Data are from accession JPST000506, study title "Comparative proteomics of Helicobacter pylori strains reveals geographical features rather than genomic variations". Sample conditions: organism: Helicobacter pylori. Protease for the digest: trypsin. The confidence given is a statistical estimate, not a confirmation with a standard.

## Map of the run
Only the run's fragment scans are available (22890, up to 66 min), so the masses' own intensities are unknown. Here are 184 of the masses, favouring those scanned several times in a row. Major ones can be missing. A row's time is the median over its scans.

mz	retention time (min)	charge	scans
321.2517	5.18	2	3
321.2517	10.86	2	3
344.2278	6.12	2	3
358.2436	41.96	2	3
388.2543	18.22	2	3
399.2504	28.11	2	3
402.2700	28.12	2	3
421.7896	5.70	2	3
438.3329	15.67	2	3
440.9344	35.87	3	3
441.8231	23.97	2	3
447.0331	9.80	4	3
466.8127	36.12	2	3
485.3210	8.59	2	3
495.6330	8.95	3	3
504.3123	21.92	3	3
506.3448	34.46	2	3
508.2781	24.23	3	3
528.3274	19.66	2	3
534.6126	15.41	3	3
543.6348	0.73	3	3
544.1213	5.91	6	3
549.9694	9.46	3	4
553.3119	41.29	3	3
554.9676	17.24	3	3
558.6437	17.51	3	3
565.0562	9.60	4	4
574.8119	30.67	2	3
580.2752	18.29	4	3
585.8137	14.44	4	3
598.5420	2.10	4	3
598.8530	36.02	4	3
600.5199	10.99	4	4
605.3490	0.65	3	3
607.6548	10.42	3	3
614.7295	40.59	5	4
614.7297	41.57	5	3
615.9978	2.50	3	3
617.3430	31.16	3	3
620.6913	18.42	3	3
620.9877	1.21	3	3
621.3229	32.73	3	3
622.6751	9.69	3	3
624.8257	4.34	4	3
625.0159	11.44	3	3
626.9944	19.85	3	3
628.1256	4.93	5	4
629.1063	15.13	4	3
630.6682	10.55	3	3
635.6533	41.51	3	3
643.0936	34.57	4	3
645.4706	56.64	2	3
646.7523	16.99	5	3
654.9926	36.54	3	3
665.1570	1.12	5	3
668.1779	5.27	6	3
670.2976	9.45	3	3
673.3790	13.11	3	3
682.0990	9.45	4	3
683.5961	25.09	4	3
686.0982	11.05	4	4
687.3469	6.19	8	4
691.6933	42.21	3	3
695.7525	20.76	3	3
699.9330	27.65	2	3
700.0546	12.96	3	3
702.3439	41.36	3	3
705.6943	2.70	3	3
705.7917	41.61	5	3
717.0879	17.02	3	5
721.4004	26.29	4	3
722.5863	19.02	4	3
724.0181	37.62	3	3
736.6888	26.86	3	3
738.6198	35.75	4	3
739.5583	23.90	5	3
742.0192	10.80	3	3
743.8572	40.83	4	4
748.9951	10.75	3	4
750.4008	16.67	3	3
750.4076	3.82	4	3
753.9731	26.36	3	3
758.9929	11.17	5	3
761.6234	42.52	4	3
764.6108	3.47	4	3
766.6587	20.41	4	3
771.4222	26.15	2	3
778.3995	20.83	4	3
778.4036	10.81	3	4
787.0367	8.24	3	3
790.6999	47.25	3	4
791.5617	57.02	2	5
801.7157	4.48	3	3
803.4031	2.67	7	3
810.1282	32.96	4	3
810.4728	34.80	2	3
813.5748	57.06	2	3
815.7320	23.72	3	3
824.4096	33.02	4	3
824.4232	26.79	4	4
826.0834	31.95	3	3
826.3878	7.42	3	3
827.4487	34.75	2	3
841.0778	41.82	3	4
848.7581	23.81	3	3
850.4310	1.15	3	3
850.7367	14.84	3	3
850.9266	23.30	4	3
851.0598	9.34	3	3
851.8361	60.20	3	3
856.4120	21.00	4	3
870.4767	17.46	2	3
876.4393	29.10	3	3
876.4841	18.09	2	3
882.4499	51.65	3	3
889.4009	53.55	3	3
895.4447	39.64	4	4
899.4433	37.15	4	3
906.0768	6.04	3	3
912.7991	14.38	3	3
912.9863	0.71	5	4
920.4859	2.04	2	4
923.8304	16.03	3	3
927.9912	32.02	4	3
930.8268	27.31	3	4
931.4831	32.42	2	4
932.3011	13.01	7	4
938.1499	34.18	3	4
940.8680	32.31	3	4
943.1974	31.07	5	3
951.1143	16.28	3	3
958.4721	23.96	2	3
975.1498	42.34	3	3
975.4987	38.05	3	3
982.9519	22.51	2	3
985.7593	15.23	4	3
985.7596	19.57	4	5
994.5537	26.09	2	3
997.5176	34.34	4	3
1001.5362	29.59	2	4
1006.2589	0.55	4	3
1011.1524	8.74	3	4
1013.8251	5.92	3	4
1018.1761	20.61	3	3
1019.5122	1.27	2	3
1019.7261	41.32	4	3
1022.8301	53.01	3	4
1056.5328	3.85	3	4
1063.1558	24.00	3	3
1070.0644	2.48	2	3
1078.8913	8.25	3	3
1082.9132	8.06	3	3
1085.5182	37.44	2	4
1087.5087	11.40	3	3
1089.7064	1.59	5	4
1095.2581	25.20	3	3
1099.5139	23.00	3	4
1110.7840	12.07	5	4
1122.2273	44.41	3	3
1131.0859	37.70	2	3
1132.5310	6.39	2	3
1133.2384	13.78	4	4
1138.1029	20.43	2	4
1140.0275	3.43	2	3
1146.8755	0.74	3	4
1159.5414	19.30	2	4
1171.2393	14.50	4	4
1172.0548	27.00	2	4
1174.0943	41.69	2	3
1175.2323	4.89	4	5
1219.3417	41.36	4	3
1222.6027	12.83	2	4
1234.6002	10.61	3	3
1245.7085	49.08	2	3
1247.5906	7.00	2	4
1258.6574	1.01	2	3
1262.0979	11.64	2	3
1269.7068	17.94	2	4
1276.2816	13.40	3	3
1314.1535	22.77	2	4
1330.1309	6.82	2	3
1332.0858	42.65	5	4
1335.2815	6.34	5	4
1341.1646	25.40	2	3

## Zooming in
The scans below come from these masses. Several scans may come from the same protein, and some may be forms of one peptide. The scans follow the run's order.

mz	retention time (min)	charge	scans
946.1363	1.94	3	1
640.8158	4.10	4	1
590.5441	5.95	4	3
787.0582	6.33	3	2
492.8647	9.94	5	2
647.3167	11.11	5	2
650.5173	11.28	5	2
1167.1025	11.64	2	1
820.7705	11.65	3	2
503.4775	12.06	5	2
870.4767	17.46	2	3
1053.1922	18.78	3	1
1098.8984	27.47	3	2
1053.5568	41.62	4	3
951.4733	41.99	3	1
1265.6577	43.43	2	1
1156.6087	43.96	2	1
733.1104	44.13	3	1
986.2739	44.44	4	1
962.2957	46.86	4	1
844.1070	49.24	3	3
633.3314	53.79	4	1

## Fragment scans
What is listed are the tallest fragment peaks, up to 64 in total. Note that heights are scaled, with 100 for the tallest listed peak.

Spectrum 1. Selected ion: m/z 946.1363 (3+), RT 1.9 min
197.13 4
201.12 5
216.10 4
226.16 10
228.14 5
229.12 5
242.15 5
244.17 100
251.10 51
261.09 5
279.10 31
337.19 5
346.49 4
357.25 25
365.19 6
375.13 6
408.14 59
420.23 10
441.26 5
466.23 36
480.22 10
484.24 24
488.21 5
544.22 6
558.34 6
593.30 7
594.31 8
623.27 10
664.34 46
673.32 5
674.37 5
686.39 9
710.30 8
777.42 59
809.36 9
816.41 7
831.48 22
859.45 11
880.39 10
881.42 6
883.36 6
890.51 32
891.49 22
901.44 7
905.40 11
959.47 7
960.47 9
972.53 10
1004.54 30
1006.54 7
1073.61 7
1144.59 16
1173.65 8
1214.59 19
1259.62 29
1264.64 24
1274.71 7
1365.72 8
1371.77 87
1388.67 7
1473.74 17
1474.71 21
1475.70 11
Putative peptide: GGHIDLAILGGMEVSQNGDLANWMIPK
Estimated confidence: 0.90
Protein: Succinyl-CoA:3-ketoacid coenzyme A transferase subunit B (F7218_07415, A0A7K1P2N7)
Interpreted peaks:
197.13 4 n/a
201.12 5 n/a
216.10 4 n/a
226.16 10 y2-H2O
228.14 5 internal LGG
229.12 5 n/a
242.15 5 n/a
244.17 100 y2
251.10 51 n/a
261.09 5 n/a
279.10 31 n/a
337.19 5 n/a
346.49 4 n/a
357.25 25 y3
365.19 6 b4
375.13 6 internal GGME
408.14 59 n/a
420.23 10 n/a
441.26 5 n/a
466.23 36 n/a
480.22 10 b5
484.24 24 n/a
488.21 5 n/a
544.22 6 n/a
558.34 6 n/a
593.30 7 b6
594.31 8 n/a
623.27 10 n/a
664.34 46 b7
673.32 5 n/a
674.37 5 y5
686.39 9 n/a
710.30 8 n/a
777.42 59 b8
809.36 9 n/a
816.41 7 n/a
831.48 22 n/a
859.45 11 y7
880.39 10 n/a
881.42 6 n/a
883.36 6 n/a
890.51 32 b9
891.49 22 n/a
901.44 7 n/a
905.40 11 n/a
959.47 7 n/a
960.47 9 n/a
972.53 10 y8
1004.54 30 b11
1006.54 7 n/a
1073.61 7 n/a
1144.59 16 y10
1173.65 8 n/a
1214.59 19 n/a
1259.62 29 n/a
1264.64 24 b13
1274.71 7 n/a
1365.72 8 n/a
1371.77 87 n/a
1388.67 7 n/a
1473.74 17 y13
1474.71 21 n/a
1475.70 11 n/a

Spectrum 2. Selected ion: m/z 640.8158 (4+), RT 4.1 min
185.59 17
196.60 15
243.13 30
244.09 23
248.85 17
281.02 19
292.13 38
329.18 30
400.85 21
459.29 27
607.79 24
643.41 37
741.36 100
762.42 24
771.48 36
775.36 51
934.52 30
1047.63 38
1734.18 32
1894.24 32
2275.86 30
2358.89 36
Putative peptide: no peptide assigned

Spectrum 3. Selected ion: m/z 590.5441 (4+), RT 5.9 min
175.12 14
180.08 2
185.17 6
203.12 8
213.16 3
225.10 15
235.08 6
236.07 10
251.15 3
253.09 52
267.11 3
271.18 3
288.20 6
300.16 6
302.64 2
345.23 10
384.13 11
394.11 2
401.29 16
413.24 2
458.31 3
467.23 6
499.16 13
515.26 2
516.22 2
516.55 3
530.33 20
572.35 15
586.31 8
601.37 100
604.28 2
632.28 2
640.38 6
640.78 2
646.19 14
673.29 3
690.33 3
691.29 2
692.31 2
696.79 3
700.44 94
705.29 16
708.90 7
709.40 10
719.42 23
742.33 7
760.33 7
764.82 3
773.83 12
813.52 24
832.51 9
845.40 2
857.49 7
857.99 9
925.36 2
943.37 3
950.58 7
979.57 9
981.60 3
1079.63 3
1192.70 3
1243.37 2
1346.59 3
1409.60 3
Putative peptide: DHMDM[+15.9949]PSLHSLEHLVAEIIR
Estimated confidence: 0.99
Protein: S-ribosylhomocysteine lyase (luxS, O24931)
Interpreted peaks:
175.12 14 y1
180.08 2 n/a
185.17 6 internal LV-CO
203.12 8 n/a
213.16 3 internal LV
225.10 15 a2
235.08 6 b2-H2O
236.07 10 n/a
251.15 3 internal LH
253.09 52 b2
267.11 3 internal EH
271.18 3 y2-NH3
288.20 6 y2
300.16 6 internal VAE
302.64 2 n/a
345.23 10 n/a
384.13 11 b3
394.11 2 n/a
401.29 16 y3
413.24 2 internal LVAE
458.31 3 n/a
467.23 6 internal HSLE
499.16 13 b4
515.26 2 n/a
516.22 2 b13(3+)
516.55 3 n/a
530.33 20 y4
572.35 15 n/a
586.31 8 n/a
601.37 100 y5
604.28 2 n/a
632.28 2 n/a
640.38 6 y11(2+)
640.78 2 b11(2+)
646.19 14 b5
673.29 3 n/a
690.33 3 n/a
691.29 2 n/a
692.31 2 n/a
696.79 3 n/a
700.44 94 y6
705.29 16 b12(2+)
708.90 7 y12(2+)
709.40 10 y12(2+) isotope
719.42 23 n/a
742.33 7 n/a
760.33 7 n/a
764.82 3 b13-H2O(2+)
773.83 12 b13(2+)
813.52 24 y7
832.51 9 n/a
845.40 2 n/a
857.49 7 y15(2+)
857.99 9 y15(2+) isotope
925.36 2 b8-H2O
943.37 3 b8
950.58 7 y8
979.57 9 n/a
981.60 3 n/a
1079.63 3 y9
1192.70 3 y10
1243.37 2 n/a
1346.59 3 n/a
1409.60 3 b12

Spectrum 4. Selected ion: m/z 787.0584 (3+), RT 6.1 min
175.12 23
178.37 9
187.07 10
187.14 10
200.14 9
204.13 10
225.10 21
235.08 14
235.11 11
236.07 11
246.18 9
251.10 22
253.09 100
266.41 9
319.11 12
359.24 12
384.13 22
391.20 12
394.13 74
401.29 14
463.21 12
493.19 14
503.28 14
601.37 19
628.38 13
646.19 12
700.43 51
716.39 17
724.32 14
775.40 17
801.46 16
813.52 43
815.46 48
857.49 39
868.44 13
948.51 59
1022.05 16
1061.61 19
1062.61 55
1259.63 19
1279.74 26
The same neutral mass as scan 3, at another charge and at about the same time. Recurring here: scan 3's b3, b5, y1, y3, y5, y6, y7 and y15(2+).
Putative peptide: DHMDM[+15.9949]PSLHSLEHLVAEIIR
Estimated confidence: 0.85
Alternative assignments: another sequence or form - 0.15
Protein: S-ribosylhomocysteine lyase (luxS, O24931)
Interpreted peaks:
175.12 23 y1
178.37 9 n/a
187.07 10 n/a
187.14 10 n/a
200.14 9 n/a
204.13 10 n/a
225.10 21 a2
235.08 14 b2-H2O
235.11 11 n/a
236.07 11 n/a
246.18 9 n/a
251.10 22 n/a
253.09 100 b2
266.41 9 n/a
319.11 12 n/a
359.24 12 n/a
384.13 22 b3
391.20 12 n/a
394.13 74 n/a
401.29 14 y3
463.21 12 n/a
493.19 14 n/a
503.28 14 n/a
601.37 19 y5
628.38 13 n/a
646.19 12 b5
700.43 51 y6
716.39 17 n/a
724.32 14 n/a
775.40 17 n/a
801.46 16 n/a
813.52 43 y7
815.46 48 n/a
857.49 39 y15(2+)
868.44 13 n/a
948.51 59 n/a
1022.05 16 n/a
1061.61 19 y9-H2O
1062.61 55 n/a
1259.63 19 n/a
1279.74 26 y11

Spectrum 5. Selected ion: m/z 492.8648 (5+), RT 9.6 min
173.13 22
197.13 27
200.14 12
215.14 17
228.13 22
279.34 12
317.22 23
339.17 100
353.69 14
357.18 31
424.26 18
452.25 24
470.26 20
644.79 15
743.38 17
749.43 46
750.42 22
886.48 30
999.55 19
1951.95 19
Putative peptide: EINLYQSLLNLC[+57.0215]LHEGFVGIK
Estimated confidence: 0.90
Protein: Hemolysin (F7218_05725, A0A1Q2RUL0)
Interpreted peaks:
173.13 22 n/a
197.13 27 n/a
200.14 12 internal IN-CO
215.14 17 a2
228.13 22 internal IN
279.34 12 n/a
317.22 23 y3
339.17 100 b3-H2O
353.69 14 n/a
357.18 31 b3
424.26 18 n/a
452.25 24 b4-H2O
470.26 20 b4
644.79 15 n/a
743.38 17 b6-H2O
749.43 46 y7
750.42 22 y13(2+)
886.48 30 y8
999.55 19 y9
1951.95 19 n/a

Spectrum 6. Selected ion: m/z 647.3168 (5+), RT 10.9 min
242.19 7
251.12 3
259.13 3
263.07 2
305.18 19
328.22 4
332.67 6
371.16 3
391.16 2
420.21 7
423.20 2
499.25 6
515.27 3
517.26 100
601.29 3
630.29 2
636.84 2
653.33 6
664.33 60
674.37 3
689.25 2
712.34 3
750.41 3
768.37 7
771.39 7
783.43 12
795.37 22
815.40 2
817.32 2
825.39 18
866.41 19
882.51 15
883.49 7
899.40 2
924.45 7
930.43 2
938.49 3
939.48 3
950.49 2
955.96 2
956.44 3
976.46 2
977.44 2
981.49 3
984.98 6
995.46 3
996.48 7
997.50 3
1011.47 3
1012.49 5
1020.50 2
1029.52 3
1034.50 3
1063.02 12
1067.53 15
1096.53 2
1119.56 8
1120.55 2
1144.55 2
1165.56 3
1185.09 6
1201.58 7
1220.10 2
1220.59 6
Putative peptide: TLLKPDDVM[+15.9949]DGVASMIHEVGIEAMFPDGTK
Estimated confidence: 0.99
Protein: Urease subunit alpha (ureA, P14916)
Interpreted peaks:
242.19 7 internal LK
251.12 3 n/a
259.13 3 y5(2+)
263.07 2 internal M[+15.9949]D
305.18 19 y3
328.22 4 b3
332.67 6 y6(2+)
371.16 3 internal PDGT
391.16 2 n/a
420.21 7 y4
423.20 2 n/a
499.25 6 y5-H2O
515.27 3 b9(2+)
517.26 100 y5
601.29 3 b11(2+)
630.29 2 n/a
636.84 2 n/a
653.33 6 n/a
664.33 60 y6
674.37 3 n/a
689.25 2 internal PDDVM[+15.9949]D
712.34 3 n/a
750.41 3 n/a
768.37 7 n/a
771.39 7 n/a
783.43 12 b7
795.37 22 y7
815.40 2 n/a
817.32 2 n/a
825.39 18 n/a
866.41 19 y8
882.51 15 b8
883.49 7 n/a
899.40 2 n/a
924.45 7 n/a
930.43 2 n/a
938.49 3 n/a
939.48 3 n/a
950.49 2 n/a
955.96 2 n/a
956.44 3 n/a
976.46 2 b18-NH3(2+)
977.44 2 y9-H2O
981.49 3 n/a
984.98 6 b18(2+)
995.46 3 y9
996.48 7 n/a
997.50 3 n/a
1011.47 3 n/a
1012.49 5 b9-NH3
1020.50 2 n/a
1029.52 3 b9
1034.50 3 b19(2+)
1063.02 12 b20(2+)
1067.53 15 n/a
1096.53 2 n/a
1119.56 8 b21(2+)
1120.55 2 n/a
1144.55 2 b10
1165.56 3 y11
1185.09 6 n/a
1201.58 7 b11
1220.10 2 n/a
1220.59 6 n/a

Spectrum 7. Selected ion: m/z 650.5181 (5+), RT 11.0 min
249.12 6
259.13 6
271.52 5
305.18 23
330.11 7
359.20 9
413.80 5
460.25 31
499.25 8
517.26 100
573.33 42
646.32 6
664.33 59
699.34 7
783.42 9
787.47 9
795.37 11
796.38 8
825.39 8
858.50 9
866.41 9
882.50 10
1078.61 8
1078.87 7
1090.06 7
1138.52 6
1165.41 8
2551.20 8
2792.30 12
Relative to scan 6, this peptide measures about 16.01 Da heavier. The peaks in common include that scan's b7, b8, y3, y5, y5(2+), y6, y7 and y8.
Putative peptide: TLLKPDDVM[+15.9949]DGVASM[+15.9949]IHEVGIEAMFPDGTK
Estimated confidence: 0.60
Alternative assignments: another sequence or form - 0.40
Protein: Urease subunit alpha (ureA, P14916), if the peptide is right
Interpreted peaks:
249.12 6 n/a
259.13 6 y5(2+)
271.52 5 n/a
305.18 23 y3
330.11 7 n/a
359.20 9 n/a
413.80 5 n/a
460.25 31 n/a
499.25 8 y5-H2O
517.26 100 y5
573.33 42 n/a
646.32 6 y6-H2O
664.33 59 y6
699.34 7 n/a
783.42 9 b7
787.47 9 n/a
795.37 11 y7
796.38 8 n/a
825.39 8 n/a
858.50 9 n/a
866.41 9 y8
882.50 10 b8
1078.61 8 n/a
1078.87 7 n/a
1090.06 7 n/a
1138.52 6 n/a
1165.41 8 n/a
2551.20 8 n/a
2792.30 12 n/a

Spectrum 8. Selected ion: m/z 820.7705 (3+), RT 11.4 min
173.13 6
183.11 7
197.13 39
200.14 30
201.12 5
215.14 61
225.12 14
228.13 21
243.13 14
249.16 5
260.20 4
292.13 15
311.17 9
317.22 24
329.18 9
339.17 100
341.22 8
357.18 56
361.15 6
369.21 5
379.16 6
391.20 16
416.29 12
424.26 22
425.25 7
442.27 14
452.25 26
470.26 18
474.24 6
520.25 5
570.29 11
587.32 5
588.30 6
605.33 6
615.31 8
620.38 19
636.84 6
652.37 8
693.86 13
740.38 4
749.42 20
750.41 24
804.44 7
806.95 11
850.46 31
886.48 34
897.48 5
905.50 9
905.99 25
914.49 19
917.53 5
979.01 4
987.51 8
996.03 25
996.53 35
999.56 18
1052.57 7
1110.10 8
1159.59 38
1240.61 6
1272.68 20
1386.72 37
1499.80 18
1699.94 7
The same neutral mass as scan 5, in a different charge state, but 2 min later. Recurring here: that scan's b3, b4, y3, y7, y8, y9 and y13(2+).
Putative peptide: EINLYQSLLNLC[+57.0215]LHEGFVGIK
Estimated confidence: 0.99
Protein: Hemolysin (F7218_05725, A0A1Q2RUL0)
Interpreted peaks:
173.13 6 internal SL-CO
183.11 7 internal SL-H2O
197.13 39 n/a
200.14 30 internal IN-CO
201.12 5 internal SL
215.14 61 a2
225.12 14 b2-H2O
228.13 21 internal IN
243.13 14 b2
249.16 5 n/a
260.20 4 y2
292.13 15 internal YQ
311.17 9 n/a
317.22 24 y3
329.18 9 a3
339.17 100 b3-H2O
341.22 8 internal INL
357.18 56 b3
361.15 6 internal YQS-H2O
369.21 5 n/a
379.16 6 internal YQS
391.20 16 internal NLY
416.29 12 y4
424.26 22 n/a
425.25 7 n/a
442.27 14 a4
452.25 26 b4-H2O
470.26 18 b4
474.24 6 n/a
520.25 5 n/a
570.29 11 n/a
587.32 5 n/a
588.30 6 n/a
605.33 6 n/a
615.31 8 b5-H2O
620.38 19 y6
636.84 6 y11(2+)
652.37 8 n/a
693.86 13 y12(2+)
740.38 4 n/a
749.42 20 y7
750.41 24 y13(2+)
804.44 7 n/a
806.95 11 y14(2+)
850.46 31 y15(2+)
886.48 34 y8
897.48 5 n/a
905.50 9 y16-H2O(2+)
905.99 25 y16-NH3(2+)
914.49 19 y16(2+)
917.53 5 n/a
979.01 4 n/a
987.51 8 y17-NH3(2+)
996.03 25 y17(2+)
996.53 35 y17(2+) isotope
999.56 18 y9
1052.57 7 y18(2+)
1110.10 8 n/a
1159.59 38 y10
1240.61 6 n/a
1272.68 20 y11
1386.72 37 y12
1499.80 18 y13
1699.94 7 y15

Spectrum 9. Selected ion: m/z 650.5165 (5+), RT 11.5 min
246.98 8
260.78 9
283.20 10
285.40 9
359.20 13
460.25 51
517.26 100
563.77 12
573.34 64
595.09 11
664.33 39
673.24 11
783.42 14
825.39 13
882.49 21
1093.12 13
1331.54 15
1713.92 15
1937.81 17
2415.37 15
Putative peptide: TLLKPDDVMDGVASM[+15.9949]IHEVGIEAM[+15.9949]FPDGTK
Estimated confidence: 0.25
Alternative assignments: TLLKPDDVM[+15.9949]DGVASMIHEVGIEAM[+15.9949]FPDGTK - 0.20; TLLKPDDVM[+15.9949]DGVASM[+15.9949]IHEVGIEAMFPDGTK - 0.15; another sequence or form - 0.40
Protein: Urease subunit alpha (ureA, P14916), if the peptide is right
Interpreted peaks (first sequence):
246.98 8 n/a
260.78 9 n/a
283.20 10 n/a
285.40 9 n/a
359.20 13 n/a
460.25 51 n/a
517.26 100 y5
563.77 12 n/a
573.34 64 n/a
595.09 11 n/a
664.33 39 y6
673.24 11 n/a
783.42 14 b7
825.39 13 n/a
882.49 21 b8
1093.12 13 n/a
1331.54 15 n/a
1713.92 15 n/a
1937.81 17 n/a
2415.37 15 n/a

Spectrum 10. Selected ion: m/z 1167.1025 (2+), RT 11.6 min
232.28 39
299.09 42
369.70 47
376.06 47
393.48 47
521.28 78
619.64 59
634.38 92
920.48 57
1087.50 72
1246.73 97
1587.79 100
Putative peptide: GVVHQLITDLAVFEFSNNAMK
Estimated confidence: 0.60
Alternative assignments: another sequence or form - 0.40
Protein: Succinyl-CoA:3-ketoacid coenzyme A transferase subunit B (F7218_07415, A0A7K1P2N7), if the peptide is right
Interpreted peaks:
232.28 39 n/a
299.09 42 n/a
369.70 47 n/a
376.06 47 n/a
393.48 47 n/a
521.28 78 b5
619.64 59 n/a
634.38 92 b6
920.48 57 n/a
1087.50 72 y9
1246.73 97 b12
1587.79 100 n/a

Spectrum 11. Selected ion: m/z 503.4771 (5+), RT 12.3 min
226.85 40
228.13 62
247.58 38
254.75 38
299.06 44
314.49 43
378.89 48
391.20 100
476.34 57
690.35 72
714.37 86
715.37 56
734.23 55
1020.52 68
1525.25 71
Putative peptide: LNYVEAVALISAHIMEEARAGKK
Estimated confidence: 0.60
Alternative assignments: another sequence or form - 0.40
Protein: Urease subunit alpha (ureA, P14916), if the peptide is right
Interpreted peaks:
226.85 40 n/a
228.13 62 b2
247.58 38 n/a
254.75 38 n/a
299.06 44 n/a
314.49 43 n/a
378.89 48 n/a
391.20 100 b3
476.34 57 n/a
690.35 72 b6
714.37 86 y13(2+)
715.37 56 n/a
734.23 55 n/a
1020.52 68 n/a
1525.25 71 n/a

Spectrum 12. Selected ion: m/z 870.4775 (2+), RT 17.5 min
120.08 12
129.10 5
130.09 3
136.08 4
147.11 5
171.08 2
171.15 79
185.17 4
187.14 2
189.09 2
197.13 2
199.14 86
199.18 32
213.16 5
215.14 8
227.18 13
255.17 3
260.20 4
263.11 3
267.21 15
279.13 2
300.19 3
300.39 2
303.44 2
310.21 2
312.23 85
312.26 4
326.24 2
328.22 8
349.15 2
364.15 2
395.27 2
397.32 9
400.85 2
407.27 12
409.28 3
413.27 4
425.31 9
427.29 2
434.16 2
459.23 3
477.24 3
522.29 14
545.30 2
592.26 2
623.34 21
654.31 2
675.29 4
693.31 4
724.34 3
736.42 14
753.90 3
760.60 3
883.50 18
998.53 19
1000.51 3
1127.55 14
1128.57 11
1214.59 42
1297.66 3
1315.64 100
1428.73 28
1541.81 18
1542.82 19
Putative peptide: none found

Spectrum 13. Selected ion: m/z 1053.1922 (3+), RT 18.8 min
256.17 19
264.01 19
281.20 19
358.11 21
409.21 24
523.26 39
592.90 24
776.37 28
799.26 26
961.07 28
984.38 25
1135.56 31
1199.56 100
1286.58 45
Putative peptide: ALALGASSVMIGSLLAGTEESPGDFM[+15.9949]IYQGR
Estimated confidence: 0.60
Alternative assignments: another sequence or form - 0.40
Protein: Inosine-5'-monophosphate dehydrogenase (guaB, P56088), if the peptide is right
Interpreted peaks:
256.17 19 b3
264.01 19 n/a
281.20 19 n/a
358.11 21 n/a
409.21 24 n/a
523.26 39 y4
592.90 24 n/a
776.37 28 n/a
799.26 26 n/a
961.07 28 n/a
984.38 25 n/a
1135.56 31 n/a
1199.56 100 y10
1286.58 45 y11

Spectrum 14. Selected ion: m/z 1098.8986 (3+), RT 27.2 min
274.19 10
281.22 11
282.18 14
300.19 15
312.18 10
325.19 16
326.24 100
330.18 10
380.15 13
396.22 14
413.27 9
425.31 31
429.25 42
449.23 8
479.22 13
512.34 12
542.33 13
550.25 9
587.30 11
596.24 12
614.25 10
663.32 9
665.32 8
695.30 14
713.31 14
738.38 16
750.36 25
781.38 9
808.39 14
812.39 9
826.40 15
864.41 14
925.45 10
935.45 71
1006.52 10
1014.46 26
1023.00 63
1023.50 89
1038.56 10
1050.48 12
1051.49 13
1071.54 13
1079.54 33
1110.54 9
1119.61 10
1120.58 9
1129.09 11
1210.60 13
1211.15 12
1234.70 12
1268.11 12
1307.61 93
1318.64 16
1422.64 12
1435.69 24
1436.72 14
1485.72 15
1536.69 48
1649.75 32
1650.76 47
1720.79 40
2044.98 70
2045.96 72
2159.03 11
Putative peptide: LVIVSFTDYVLPNLALNDGSLDANYFQHR
Estimated confidence: 0.99
Protein: Lipoprotein (EC547_01395, A0AB37V165)
Interpreted peaks:
274.19 10 n/a
281.22 11 n/a
282.18 14 internal IVS-H2O
300.19 15 internal IVS
312.18 10 y2
325.19 16 internal LPN
326.24 100 b3
330.18 10 n/a
380.15 13 internal TDY
396.22 14 internal PNLA
413.27 9 n/a
425.31 31 b4
429.25 42 n/a
449.23 8 n/a
479.22 13 internal TDYV
512.34 12 b5
542.33 13 n/a
550.25 9 n/a
587.30 11 y4
596.24 12 n/a
614.25 10 n/a
663.32 9 n/a
665.32 8 n/a
695.30 14 n/a
713.31 14 n/a
738.38 16 n/a
750.36 25 y5
781.38 9 n/a
808.39 14 n/a
812.39 9 n/a
826.40 15 n/a
864.41 14 y6
925.45 10 n/a
935.45 71 y7
1006.52 10 n/a
1014.46 26 n/a
1023.00 63 y18(2+)
1023.50 89 y18(2+) isotope
1038.56 10 b9
1050.48 12 y8
1051.49 13 y8 isotope
1071.54 13 n/a
1079.54 33 y19(2+)
1110.54 9 n/a
1119.61 10 b10-H2O
1120.58 9 n/a
1129.09 11 n/a
1210.60 13 y21(2+)
1211.15 12 n/a
1234.70 12 n/a
1268.11 12 y22(2+)
1307.61 93 y11
1318.64 16 y23(2+)
1422.64 12 y12
1435.69 24 y25(2+)
1436.72 14 n/a
1485.72 15 n/a
1536.69 48 y13
1649.75 32 y14
1650.76 47 y14 isotope
1720.79 40 y15
2044.98 70 y18
2045.96 72 n/a
2159.03 11 n/a

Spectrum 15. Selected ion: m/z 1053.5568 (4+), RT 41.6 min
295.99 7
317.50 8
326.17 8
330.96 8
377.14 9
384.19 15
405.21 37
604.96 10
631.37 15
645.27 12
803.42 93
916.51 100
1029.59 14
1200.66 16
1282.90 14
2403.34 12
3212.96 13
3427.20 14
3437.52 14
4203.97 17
Putative peptide: no reliable match

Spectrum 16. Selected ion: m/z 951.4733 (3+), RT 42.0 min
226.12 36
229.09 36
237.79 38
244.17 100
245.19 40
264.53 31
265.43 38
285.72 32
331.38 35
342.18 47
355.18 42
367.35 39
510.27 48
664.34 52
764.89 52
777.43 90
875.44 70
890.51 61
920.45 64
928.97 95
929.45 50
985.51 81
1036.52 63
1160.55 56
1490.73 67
Relative to scan 1, the neutral mass is about 16.01 Da heavier. Recurring here: that scan's b7, b8, b9 and y2.
Putative peptide: GGHIDLAILGGMEVSQNGDLANWM[+15.9949]IPK
Estimated confidence: 0.55
Alternative assignments: another sequence or form - 0.45
Protein: Succinyl-CoA:3-ketoacid coenzyme A transferase subunit B (F7218_07415, A0A7K1P2N7), if the peptide is right
Interpreted peaks:
226.12 36 n/a
229.09 36 n/a
237.79 38 n/a
244.17 100 y2
245.19 40 n/a
264.53 31 n/a
265.43 38 n/a
285.72 32 n/a
331.38 35 n/a
342.18 47 n/a
355.18 42 n/a
367.35 39 n/a
510.27 48 n/a
664.34 52 b7
764.89 52 n/a
777.43 90 b8
875.44 70 y7
890.51 61 b9
920.45 64 n/a
928.97 95 n/a
929.45 50 n/a
985.51 81 n/a
1036.52 63 n/a
1160.55 56 n/a
1490.73 67 n/a

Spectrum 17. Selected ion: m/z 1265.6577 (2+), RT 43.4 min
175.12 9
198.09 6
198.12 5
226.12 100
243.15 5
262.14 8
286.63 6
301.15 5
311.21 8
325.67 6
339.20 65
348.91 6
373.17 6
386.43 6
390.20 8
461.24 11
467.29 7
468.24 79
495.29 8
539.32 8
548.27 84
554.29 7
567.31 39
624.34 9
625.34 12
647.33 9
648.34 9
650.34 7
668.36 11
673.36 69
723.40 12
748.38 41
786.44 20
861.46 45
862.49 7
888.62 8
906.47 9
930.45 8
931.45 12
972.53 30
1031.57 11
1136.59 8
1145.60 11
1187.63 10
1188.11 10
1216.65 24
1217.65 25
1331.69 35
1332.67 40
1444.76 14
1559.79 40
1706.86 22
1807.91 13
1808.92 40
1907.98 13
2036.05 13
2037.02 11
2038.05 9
Putative peptide: GVPQIEVTFDIDANGILTVSAQDK
Estimated confidence: 0.99
Protein: Chaperone protein DnaK (dnaK, P55994)
Interpreted peaks:
175.12 9 n/a
198.09 6 n/a
198.12 5 n/a
226.12 100 n/a
243.15 5 n/a
262.14 8 y2
286.63 6 n/a
301.15 5 n/a
311.21 8 n/a
325.67 6 n/a
339.20 65 internal PQI
348.91 6 n/a
373.17 6 y3-NH3
386.43 6 n/a
390.20 8 y3
461.24 11 y4
467.29 7 n/a
468.24 79 internal PQIE
495.29 8 b5
539.32 8 n/a
548.27 84 y5
554.29 7 n/a
567.31 39 internal PQIEV
624.34 9 b6
625.34 12 n/a
647.33 9 y6
648.34 9 n/a
650.34 7 n/a
668.36 11 n/a
673.36 69 n/a
723.40 12 b7
748.38 41 y7
786.44 20 n/a
861.46 45 y8
862.49 7 n/a
888.62 8 n/a
906.47 9 n/a
930.45 8 n/a
931.45 12 n/a
972.53 30 n/a
1031.57 11 y10
1136.59 8 n/a
1145.60 11 y11
1187.63 10 y22(2+)
1188.11 10 n/a
1216.65 24 y12
1217.65 25 y12 isotope
1331.69 35 y13
1332.67 40 n/a
1444.76 14 y14
1559.79 40 y15
1706.86 22 y16
1807.91 13 y17
1808.92 40 n/a
1907.98 13 n/a
2036.05 13 y19
2037.02 11 n/a
2038.05 9 n/a

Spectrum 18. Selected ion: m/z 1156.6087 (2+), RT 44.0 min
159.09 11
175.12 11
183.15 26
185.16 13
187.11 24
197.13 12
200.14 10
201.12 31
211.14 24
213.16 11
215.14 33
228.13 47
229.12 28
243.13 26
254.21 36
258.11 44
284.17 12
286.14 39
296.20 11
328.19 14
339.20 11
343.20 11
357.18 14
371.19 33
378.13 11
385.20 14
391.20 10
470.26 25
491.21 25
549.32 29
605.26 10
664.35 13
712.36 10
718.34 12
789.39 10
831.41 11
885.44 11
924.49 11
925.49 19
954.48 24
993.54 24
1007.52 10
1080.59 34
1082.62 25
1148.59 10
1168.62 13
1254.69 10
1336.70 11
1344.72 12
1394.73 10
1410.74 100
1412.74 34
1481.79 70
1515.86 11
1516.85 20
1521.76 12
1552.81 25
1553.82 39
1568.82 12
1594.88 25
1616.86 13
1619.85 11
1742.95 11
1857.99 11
Putative peptide: LNIDDFIAPLFVIESDSYIK
Estimated confidence: 0.90
Protein: Delta-aminolevulinic acid dehydratase (B0X69_07240, A0A4Y4WTS7)
Interpreted peaks:
159.09 11 n/a
175.12 11 n/a
183.15 26 n/a
185.16 13 n/a
187.11 24 n/a
197.13 12 n/a
200.14 10 a2
201.12 31 n/a
211.14 24 n/a
213.16 11 n/a
215.14 33 n/a
228.13 47 b2
229.12 28 n/a
243.13 26 n/a
254.21 36 n/a
258.11 44 n/a
284.17 12 n/a
286.14 39 n/a
296.20 11 n/a
328.19 14 n/a
339.20 11 n/a
343.20 11 n/a
357.18 14 n/a
371.19 33 n/a
378.13 11 internal DDF
385.20 14 n/a
391.20 10 n/a
470.26 25 n/a
491.21 25 internal IDDF
549.32 29 n/a
605.26 10 n/a
664.35 13 n/a
712.36 10 y6
718.34 12 b6
789.39 10 n/a
831.41 11 b7
885.44 11 b8-NH3
924.49 11 n/a
925.49 19 n/a
954.48 24 y8
993.54 24 n/a
1007.52 10 n/a
1080.59 34 n/a
1082.62 25 n/a
1148.59 10 n/a
1168.62 13 n/a
1254.69 10 n/a
1336.70 11 n/a
1344.72 12 n/a
1394.73 10 n/a
1410.74 100 y12
1412.74 34 n/a
1481.79 70 y13
1515.86 11 n/a
1516.85 20 n/a
1521.76 12 n/a
1552.81 25 n/a
1553.82 39 n/a
1568.82 12 n/a
1594.88 25 y14
1616.86 13 n/a
1619.85 11 n/a
1742.95 11 n/a
1857.99 11 n/a

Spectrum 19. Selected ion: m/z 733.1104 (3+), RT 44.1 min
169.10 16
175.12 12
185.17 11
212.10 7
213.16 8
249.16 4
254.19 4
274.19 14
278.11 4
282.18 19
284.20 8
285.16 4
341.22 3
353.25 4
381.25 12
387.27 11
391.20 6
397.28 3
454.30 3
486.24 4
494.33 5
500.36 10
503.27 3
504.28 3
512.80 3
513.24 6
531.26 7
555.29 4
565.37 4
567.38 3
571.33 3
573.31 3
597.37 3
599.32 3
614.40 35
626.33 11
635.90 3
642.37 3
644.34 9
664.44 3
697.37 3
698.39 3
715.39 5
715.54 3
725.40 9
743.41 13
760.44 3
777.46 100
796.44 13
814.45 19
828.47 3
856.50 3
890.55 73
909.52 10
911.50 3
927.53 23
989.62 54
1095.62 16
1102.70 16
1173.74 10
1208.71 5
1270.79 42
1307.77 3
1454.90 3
Putative peptide: ATGMGLLVAIPAIVIYNLLVR
Estimated confidence: 0.99
Protein: Putative biopolymer transport protein ExbB-like 2 (HP_1445, O25986) (or a close relative)
Interpreted peaks:
169.10 16 internal PA
175.12 12 y1
185.17 11 internal LV-CO
212.10 7 b3-H2O
213.16 8 internal LV
249.16 4 n/a
254.19 4 n/a
274.19 14 y2
278.11 4 internal YN
282.18 19 internal AIP
284.20 8 internal GLL
285.16 4 n/a
341.22 3 internal NLL
353.25 4 n/a
381.25 12 internal VAIP
387.27 11 y3
391.20 6 internal IYN
397.28 3 internal LLVA
454.30 3 n/a
486.24 4 n/a
494.33 5 internal PAIVI
500.36 10 y4
503.27 3 a6
504.28 3 internal IYNL
512.80 3 n/a
513.24 6 n/a
531.26 7 b6
555.29 4 n/a
565.37 4 n/a
567.38 3 n/a
571.33 3 n/a
573.31 3 n/a
597.37 3 y5-NH3
599.32 3 n/a
614.40 35 y5
626.33 11 b7-H2O
635.90 3 y11(2+)
642.37 3 n/a
644.34 9 b7
664.44 3 n/a
697.37 3 n/a
698.39 3 n/a
715.39 5 n/a
715.54 3 n/a
725.40 9 b8-H2O
743.41 13 b8
760.44 3 y6-NH3
777.46 100 y6
796.44 13 b9-H2O
814.45 19 b9
828.47 3 n/a
856.50 3 n/a
890.55 73 y7
909.52 10 b10-H2O
911.50 3 n/a
927.53 23 b10
989.62 54 y8
1095.62 16 b12
1102.70 16 y9
1173.74 10 y10
1208.71 5 b13
1270.79 42 y11
1307.77 3 b14
1454.90 3 n/a

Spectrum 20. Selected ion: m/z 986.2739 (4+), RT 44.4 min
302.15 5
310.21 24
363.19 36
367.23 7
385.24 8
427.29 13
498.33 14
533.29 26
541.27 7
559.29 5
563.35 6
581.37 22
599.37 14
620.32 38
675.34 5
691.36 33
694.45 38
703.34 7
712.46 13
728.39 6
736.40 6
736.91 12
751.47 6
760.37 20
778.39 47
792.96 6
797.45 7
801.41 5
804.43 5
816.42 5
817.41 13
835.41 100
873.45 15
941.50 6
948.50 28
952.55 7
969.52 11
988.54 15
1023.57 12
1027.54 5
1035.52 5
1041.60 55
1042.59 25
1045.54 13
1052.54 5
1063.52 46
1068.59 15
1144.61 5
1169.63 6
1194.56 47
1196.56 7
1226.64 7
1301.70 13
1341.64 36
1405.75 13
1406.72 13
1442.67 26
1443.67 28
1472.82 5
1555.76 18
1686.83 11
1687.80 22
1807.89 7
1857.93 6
Putative peptide: LTLVATIGSNAPYIGLLGTVMGIMLTFMDLGSASGIDTK
Estimated confidence: 0.99
Protein: Putative biopolymer transport protein ExbB-like 2 (HP_1445, O25986) (or a close relative)
Interpreted peaks:
302.15 5 y6-NH3(2+)
310.21 24 b3-H2O
363.19 36 y3
367.23 7 n/a
385.24 8 internal TLVA
427.29 13 b4
498.33 14 b5
533.29 26 y5
541.27 7 n/a
559.29 5 n/a
563.35 6 n/a
581.37 22 b6-H2O
599.37 14 b6
620.32 38 y6
675.34 5 n/a
691.36 33 y7
694.45 38 b7-H2O
703.34 7 n/a
712.46 13 b7
728.39 6 n/a
736.40 6 n/a
736.91 12 n/a
751.47 6 b8-H2O
760.37 20 n/a
778.39 47 y8
792.96 6 n/a
797.45 7 n/a
801.41 5 n/a
804.43 5 n/a
816.42 5 n/a
817.41 13 y9-H2O
835.41 100 y9
873.45 15 n/a
941.50 6 n/a
948.50 28 y10
952.55 7 b10-H2O
969.52 11 n/a
988.54 15 n/a
1023.57 12 b11-H2O
1027.54 5 n/a
1035.52 5 n/a
1041.60 55 b11
1042.59 25 n/a
1045.54 13 y11-H2O
1052.54 5 n/a
1063.52 46 y11
1068.59 15 n/a
1144.61 5 n/a
1169.63 6 n/a
1194.56 47 y12
1196.56 7 n/a
1226.64 7 n/a
1301.70 13 b13
1341.64 36 y13
1405.75 13 n/a
1406.72 13 n/a
1442.67 26 y14
1443.67 28 y14 isotope
1472.82 5 n/a
1555.76 18 y15
1686.83 11 y16
1687.80 22 n/a
1807.89 7 n/a
1857.93 6 n/a

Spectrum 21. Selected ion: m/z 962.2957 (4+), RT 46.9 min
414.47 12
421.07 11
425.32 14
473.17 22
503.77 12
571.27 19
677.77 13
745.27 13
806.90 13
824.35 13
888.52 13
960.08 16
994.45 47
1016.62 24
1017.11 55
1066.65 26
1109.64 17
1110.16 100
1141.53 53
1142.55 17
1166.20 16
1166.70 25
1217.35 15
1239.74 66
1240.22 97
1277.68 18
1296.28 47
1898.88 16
Putative peptide: EM[+15.9949]VDYGIIGFLIFLSVIVIAIAIERLWFFATLR isolated at M+1
Estimated confidence: 0.90
Protein: Putative biopolymer transport protein ExbB-like 2 (HP_1445, O25986) (or a close relative)
Interpreted peaks:
414.47 12 n/a
421.07 11 n/a
425.32 14 n/a
473.17 22 b4-H2O
503.77 12 n/a
571.27 19 n/a
677.77 13 n/a
745.27 13 n/a
806.90 13 n/a
824.35 13 b7
888.52 13 n/a
960.08 16 y16(2+)
994.45 47 b9
1016.62 24 y17(2+)
1017.11 55 n/a
1066.65 26 n/a
1109.64 17 y19(2+)
1110.16 100 n/a
1141.53 53 b10
1142.55 17 n/a
1166.20 16 y20(2+)
1166.70 25 y20(2+) isotope
1217.35 15 n/a
1239.74 66 y21(2+)
1240.22 97 n/a
1277.68 18 n/a
1296.28 47 y22(2+)
1898.88 16 n/a

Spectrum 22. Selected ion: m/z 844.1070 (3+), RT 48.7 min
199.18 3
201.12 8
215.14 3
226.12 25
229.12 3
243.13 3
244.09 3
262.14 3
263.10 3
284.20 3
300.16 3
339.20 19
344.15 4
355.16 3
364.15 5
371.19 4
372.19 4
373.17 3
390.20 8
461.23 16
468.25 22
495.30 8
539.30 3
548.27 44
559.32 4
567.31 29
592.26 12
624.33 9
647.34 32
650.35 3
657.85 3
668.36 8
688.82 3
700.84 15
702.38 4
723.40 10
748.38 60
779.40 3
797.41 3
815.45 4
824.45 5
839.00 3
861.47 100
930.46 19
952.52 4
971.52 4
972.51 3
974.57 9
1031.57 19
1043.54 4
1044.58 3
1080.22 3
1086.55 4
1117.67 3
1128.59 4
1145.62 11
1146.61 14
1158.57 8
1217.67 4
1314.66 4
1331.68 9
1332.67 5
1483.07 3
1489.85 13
Same neutral mass as scan 17, in a different charge state, but 5 min later. Recurring here: scan 17's y4, y5, y6, y7, y8, y10, y11 and y13.
Putative peptide: GVPQIEVTFDIDANGILTVSAQDK
Estimated confidence: 0.99
Protein: Chaperone protein DnaK (dnaK, P55994)
Interpreted peaks:
199.18 3 n/a
201.12 8 internal VT
215.14 3 internal LT
226.12 25 internal PQ
229.12 3 internal EV
243.13 3 internal IE
244.09 3 internal QD
262.14 3 y2
263.10 3 internal FD
284.20 3 internal GIL
300.16 3 internal IDA
339.20 19 internal PQI
344.15 4 internal DID
355.16 3 n/a
364.15 5 internal TFD
371.19 4 internal QIE
372.19 4 y3-H2O
373.17 3 y3-NH3
390.20 8 y3
461.23 16 y4
468.25 22 internal PQIE
495.30 8 b5
539.30 3 n/a
548.27 44 y5
559.32 4 n/a
567.31 29 internal PQIEV
592.26 12 n/a
624.33 9 b6
647.34 32 y6
650.35 3 n/a
657.85 3 n/a
668.36 8 internal PQIEVT
688.82 3 n/a
700.84 15 n/a
702.38 4 n/a
723.40 10 b7
748.38 60 y7
779.40 3 n/a
797.41 3 n/a
815.45 4 n/a
824.45 5 b8
839.00 3 n/a
861.47 100 y8
930.46 19 n/a
952.52 4 n/a
971.52 4 b9
972.51 3 n/a
974.57 9 y9
1031.57 19 y10
1043.54 4 n/a
1044.58 3 n/a
1080.22 3 n/a
1086.55 4 b10
1117.67 3 n/a
1128.59 4 y11-NH3
1145.62 11 y11
1146.61 14 n/a
1158.57 8 n/a
1217.67 4 n/a
1314.66 4 b12
1331.68 9 y13
1332.67 5 n/a
1483.07 3 n/a
1489.85 13 n/a

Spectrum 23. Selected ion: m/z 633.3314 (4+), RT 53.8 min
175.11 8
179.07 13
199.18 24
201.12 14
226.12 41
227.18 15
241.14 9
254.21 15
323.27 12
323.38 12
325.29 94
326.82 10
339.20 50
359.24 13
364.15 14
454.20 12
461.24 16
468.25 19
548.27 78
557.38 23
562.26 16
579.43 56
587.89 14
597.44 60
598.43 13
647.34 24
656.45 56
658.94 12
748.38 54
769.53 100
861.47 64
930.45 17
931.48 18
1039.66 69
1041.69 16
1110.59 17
Same neutral mass as scan 22, in a different charge state, but 5 min later. Recurring here: that scan's y4, y5, y6, y7 and y8.
Putative peptide: GVPQIEVTFDIDANGILTVSAQDK
Estimated confidence: 0.60
Alternative assignments: another sequence or form - 0.40
Protein: Chaperone protein DnaK (dnaK, P55994), if the peptide is right
Interpreted peaks:
175.11 8 n/a
179.07 13 n/a
199.18 24 n/a
201.12 14 n/a
226.12 41 n/a
227.18 15 n/a
241.14 9 n/a
254.21 15 n/a
323.27 12 n/a
323.38 12 n/a
325.29 94 n/a
326.82 10 n/a
339.20 50 internal PQI
359.24 13 n/a
364.15 14 internal TFD
454.20 12 n/a
461.24 16 y4
468.25 19 internal PQIE
548.27 78 y5
557.38 23 n/a
562.26 16 n/a
579.43 56 n/a
587.89 14 n/a
597.44 60 n/a
598.43 13 n/a
647.34 24 y6
656.45 56 n/a
658.94 12 n/a
748.38 54 y7
769.53 100 n/a
861.47 64 y8
930.45 17 n/a
931.48 18 n/a
1039.66 69 n/a
1041.69 16 n/a
1110.59 17 n/a

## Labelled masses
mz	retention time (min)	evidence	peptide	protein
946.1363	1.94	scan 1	GGHIDLAILGGMEVSQNGDLANWMIPK	Succinyl-CoA:3-ketoacid coenzyme A transferase subunit B (A0A7K1P2N7)
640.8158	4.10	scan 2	not assigned	-
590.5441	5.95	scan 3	DHMDM[+15.9949]PSLHSLEHLVAEIIR	luxS
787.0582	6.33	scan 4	DHMDM[+15.9949]PSLHSLEHLVAEIIR	luxS
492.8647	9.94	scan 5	EINLYQSLLNLC[+57.0215]LHEGFVGIK	Hemolysin (A0A1Q2RUL0)
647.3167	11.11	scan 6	TLLKPDDVM[+15.9949]DGVASMIHEVGIEAMFPDGTK	ureA
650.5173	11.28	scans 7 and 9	TLLKPDDVM[+15.9949]DGVASM[+15.9949]IHEVGIEAMFPDGTK (uncertain)	ureA, if the peptide is right
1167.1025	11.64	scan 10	GVVHQLITDLAVFEFSNNAMK (uncertain)	Succinyl-CoA:3-ketoacid coenzyme A transferase subunit B (A0A7K1P2N7), if the peptide is right
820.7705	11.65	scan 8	EINLYQSLLNLC[+57.0215]LHEGFVGIK	Hemolysin (A0A1Q2RUL0)
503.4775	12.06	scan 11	LNYVEAVALISAHIMEEARAGKK (uncertain)	ureA, if the peptide is right
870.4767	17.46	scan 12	not assigned	-
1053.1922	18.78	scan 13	ALALGASSVMIGSLLAGTEESPGDFM[+15.9949]IYQGR (uncertain)	guaB, if the peptide is right
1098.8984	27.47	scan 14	LVIVSFTDYVLPNLALNDGSLDANYFQHR	Lipoprotein (A0AB37V165)
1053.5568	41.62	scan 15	not assigned	-
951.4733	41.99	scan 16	GGHIDLAILGGMEVSQNGDLANWM[+15.9949]IPK (uncertain)	Succinyl-CoA:3-ketoacid coenzyme A transferase subunit B (A0A7K1P2N7), if the peptide is right
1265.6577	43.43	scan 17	GVPQIEVTFDIDANGILTVSAQDK	dnaK
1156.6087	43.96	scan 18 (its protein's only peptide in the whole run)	LNIDDFIAPLFVIESDSYIK	Delta-aminolevulinic acid dehydratase (A0A4Y4WTS7) (rests on one peptide)
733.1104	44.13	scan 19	ATGMGLLVAIPAIVIYNLLVR	HP_1445 (or a close relative)
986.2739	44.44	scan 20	LTLVATIGSNAPYIGLLGTVMGIMLTFMDLGSASGIDTK	HP_1445 (or a close relative)
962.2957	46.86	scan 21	EM[+15.9949]VDYGIIGFLIFLSVIVIAIAIERLWFFATLR isolated at M+1	HP_1445 (or a close relative)
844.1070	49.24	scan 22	GVPQIEVTFDIDANGILTVSAQDK	dnaK
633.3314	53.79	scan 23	GVPQIEVTFDIDANGILTVSAQDK (uncertain)	dnaK, if the peptide is right

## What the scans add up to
- Scans 19, 20 and 21: 3 peptides of Putative biopolymer transport protein ExbB-like 2 (HP_1445, O25986). These scans cover residues 3-35, 53-91 and 103-123 of its 150 residues. Each could also come from a close relative.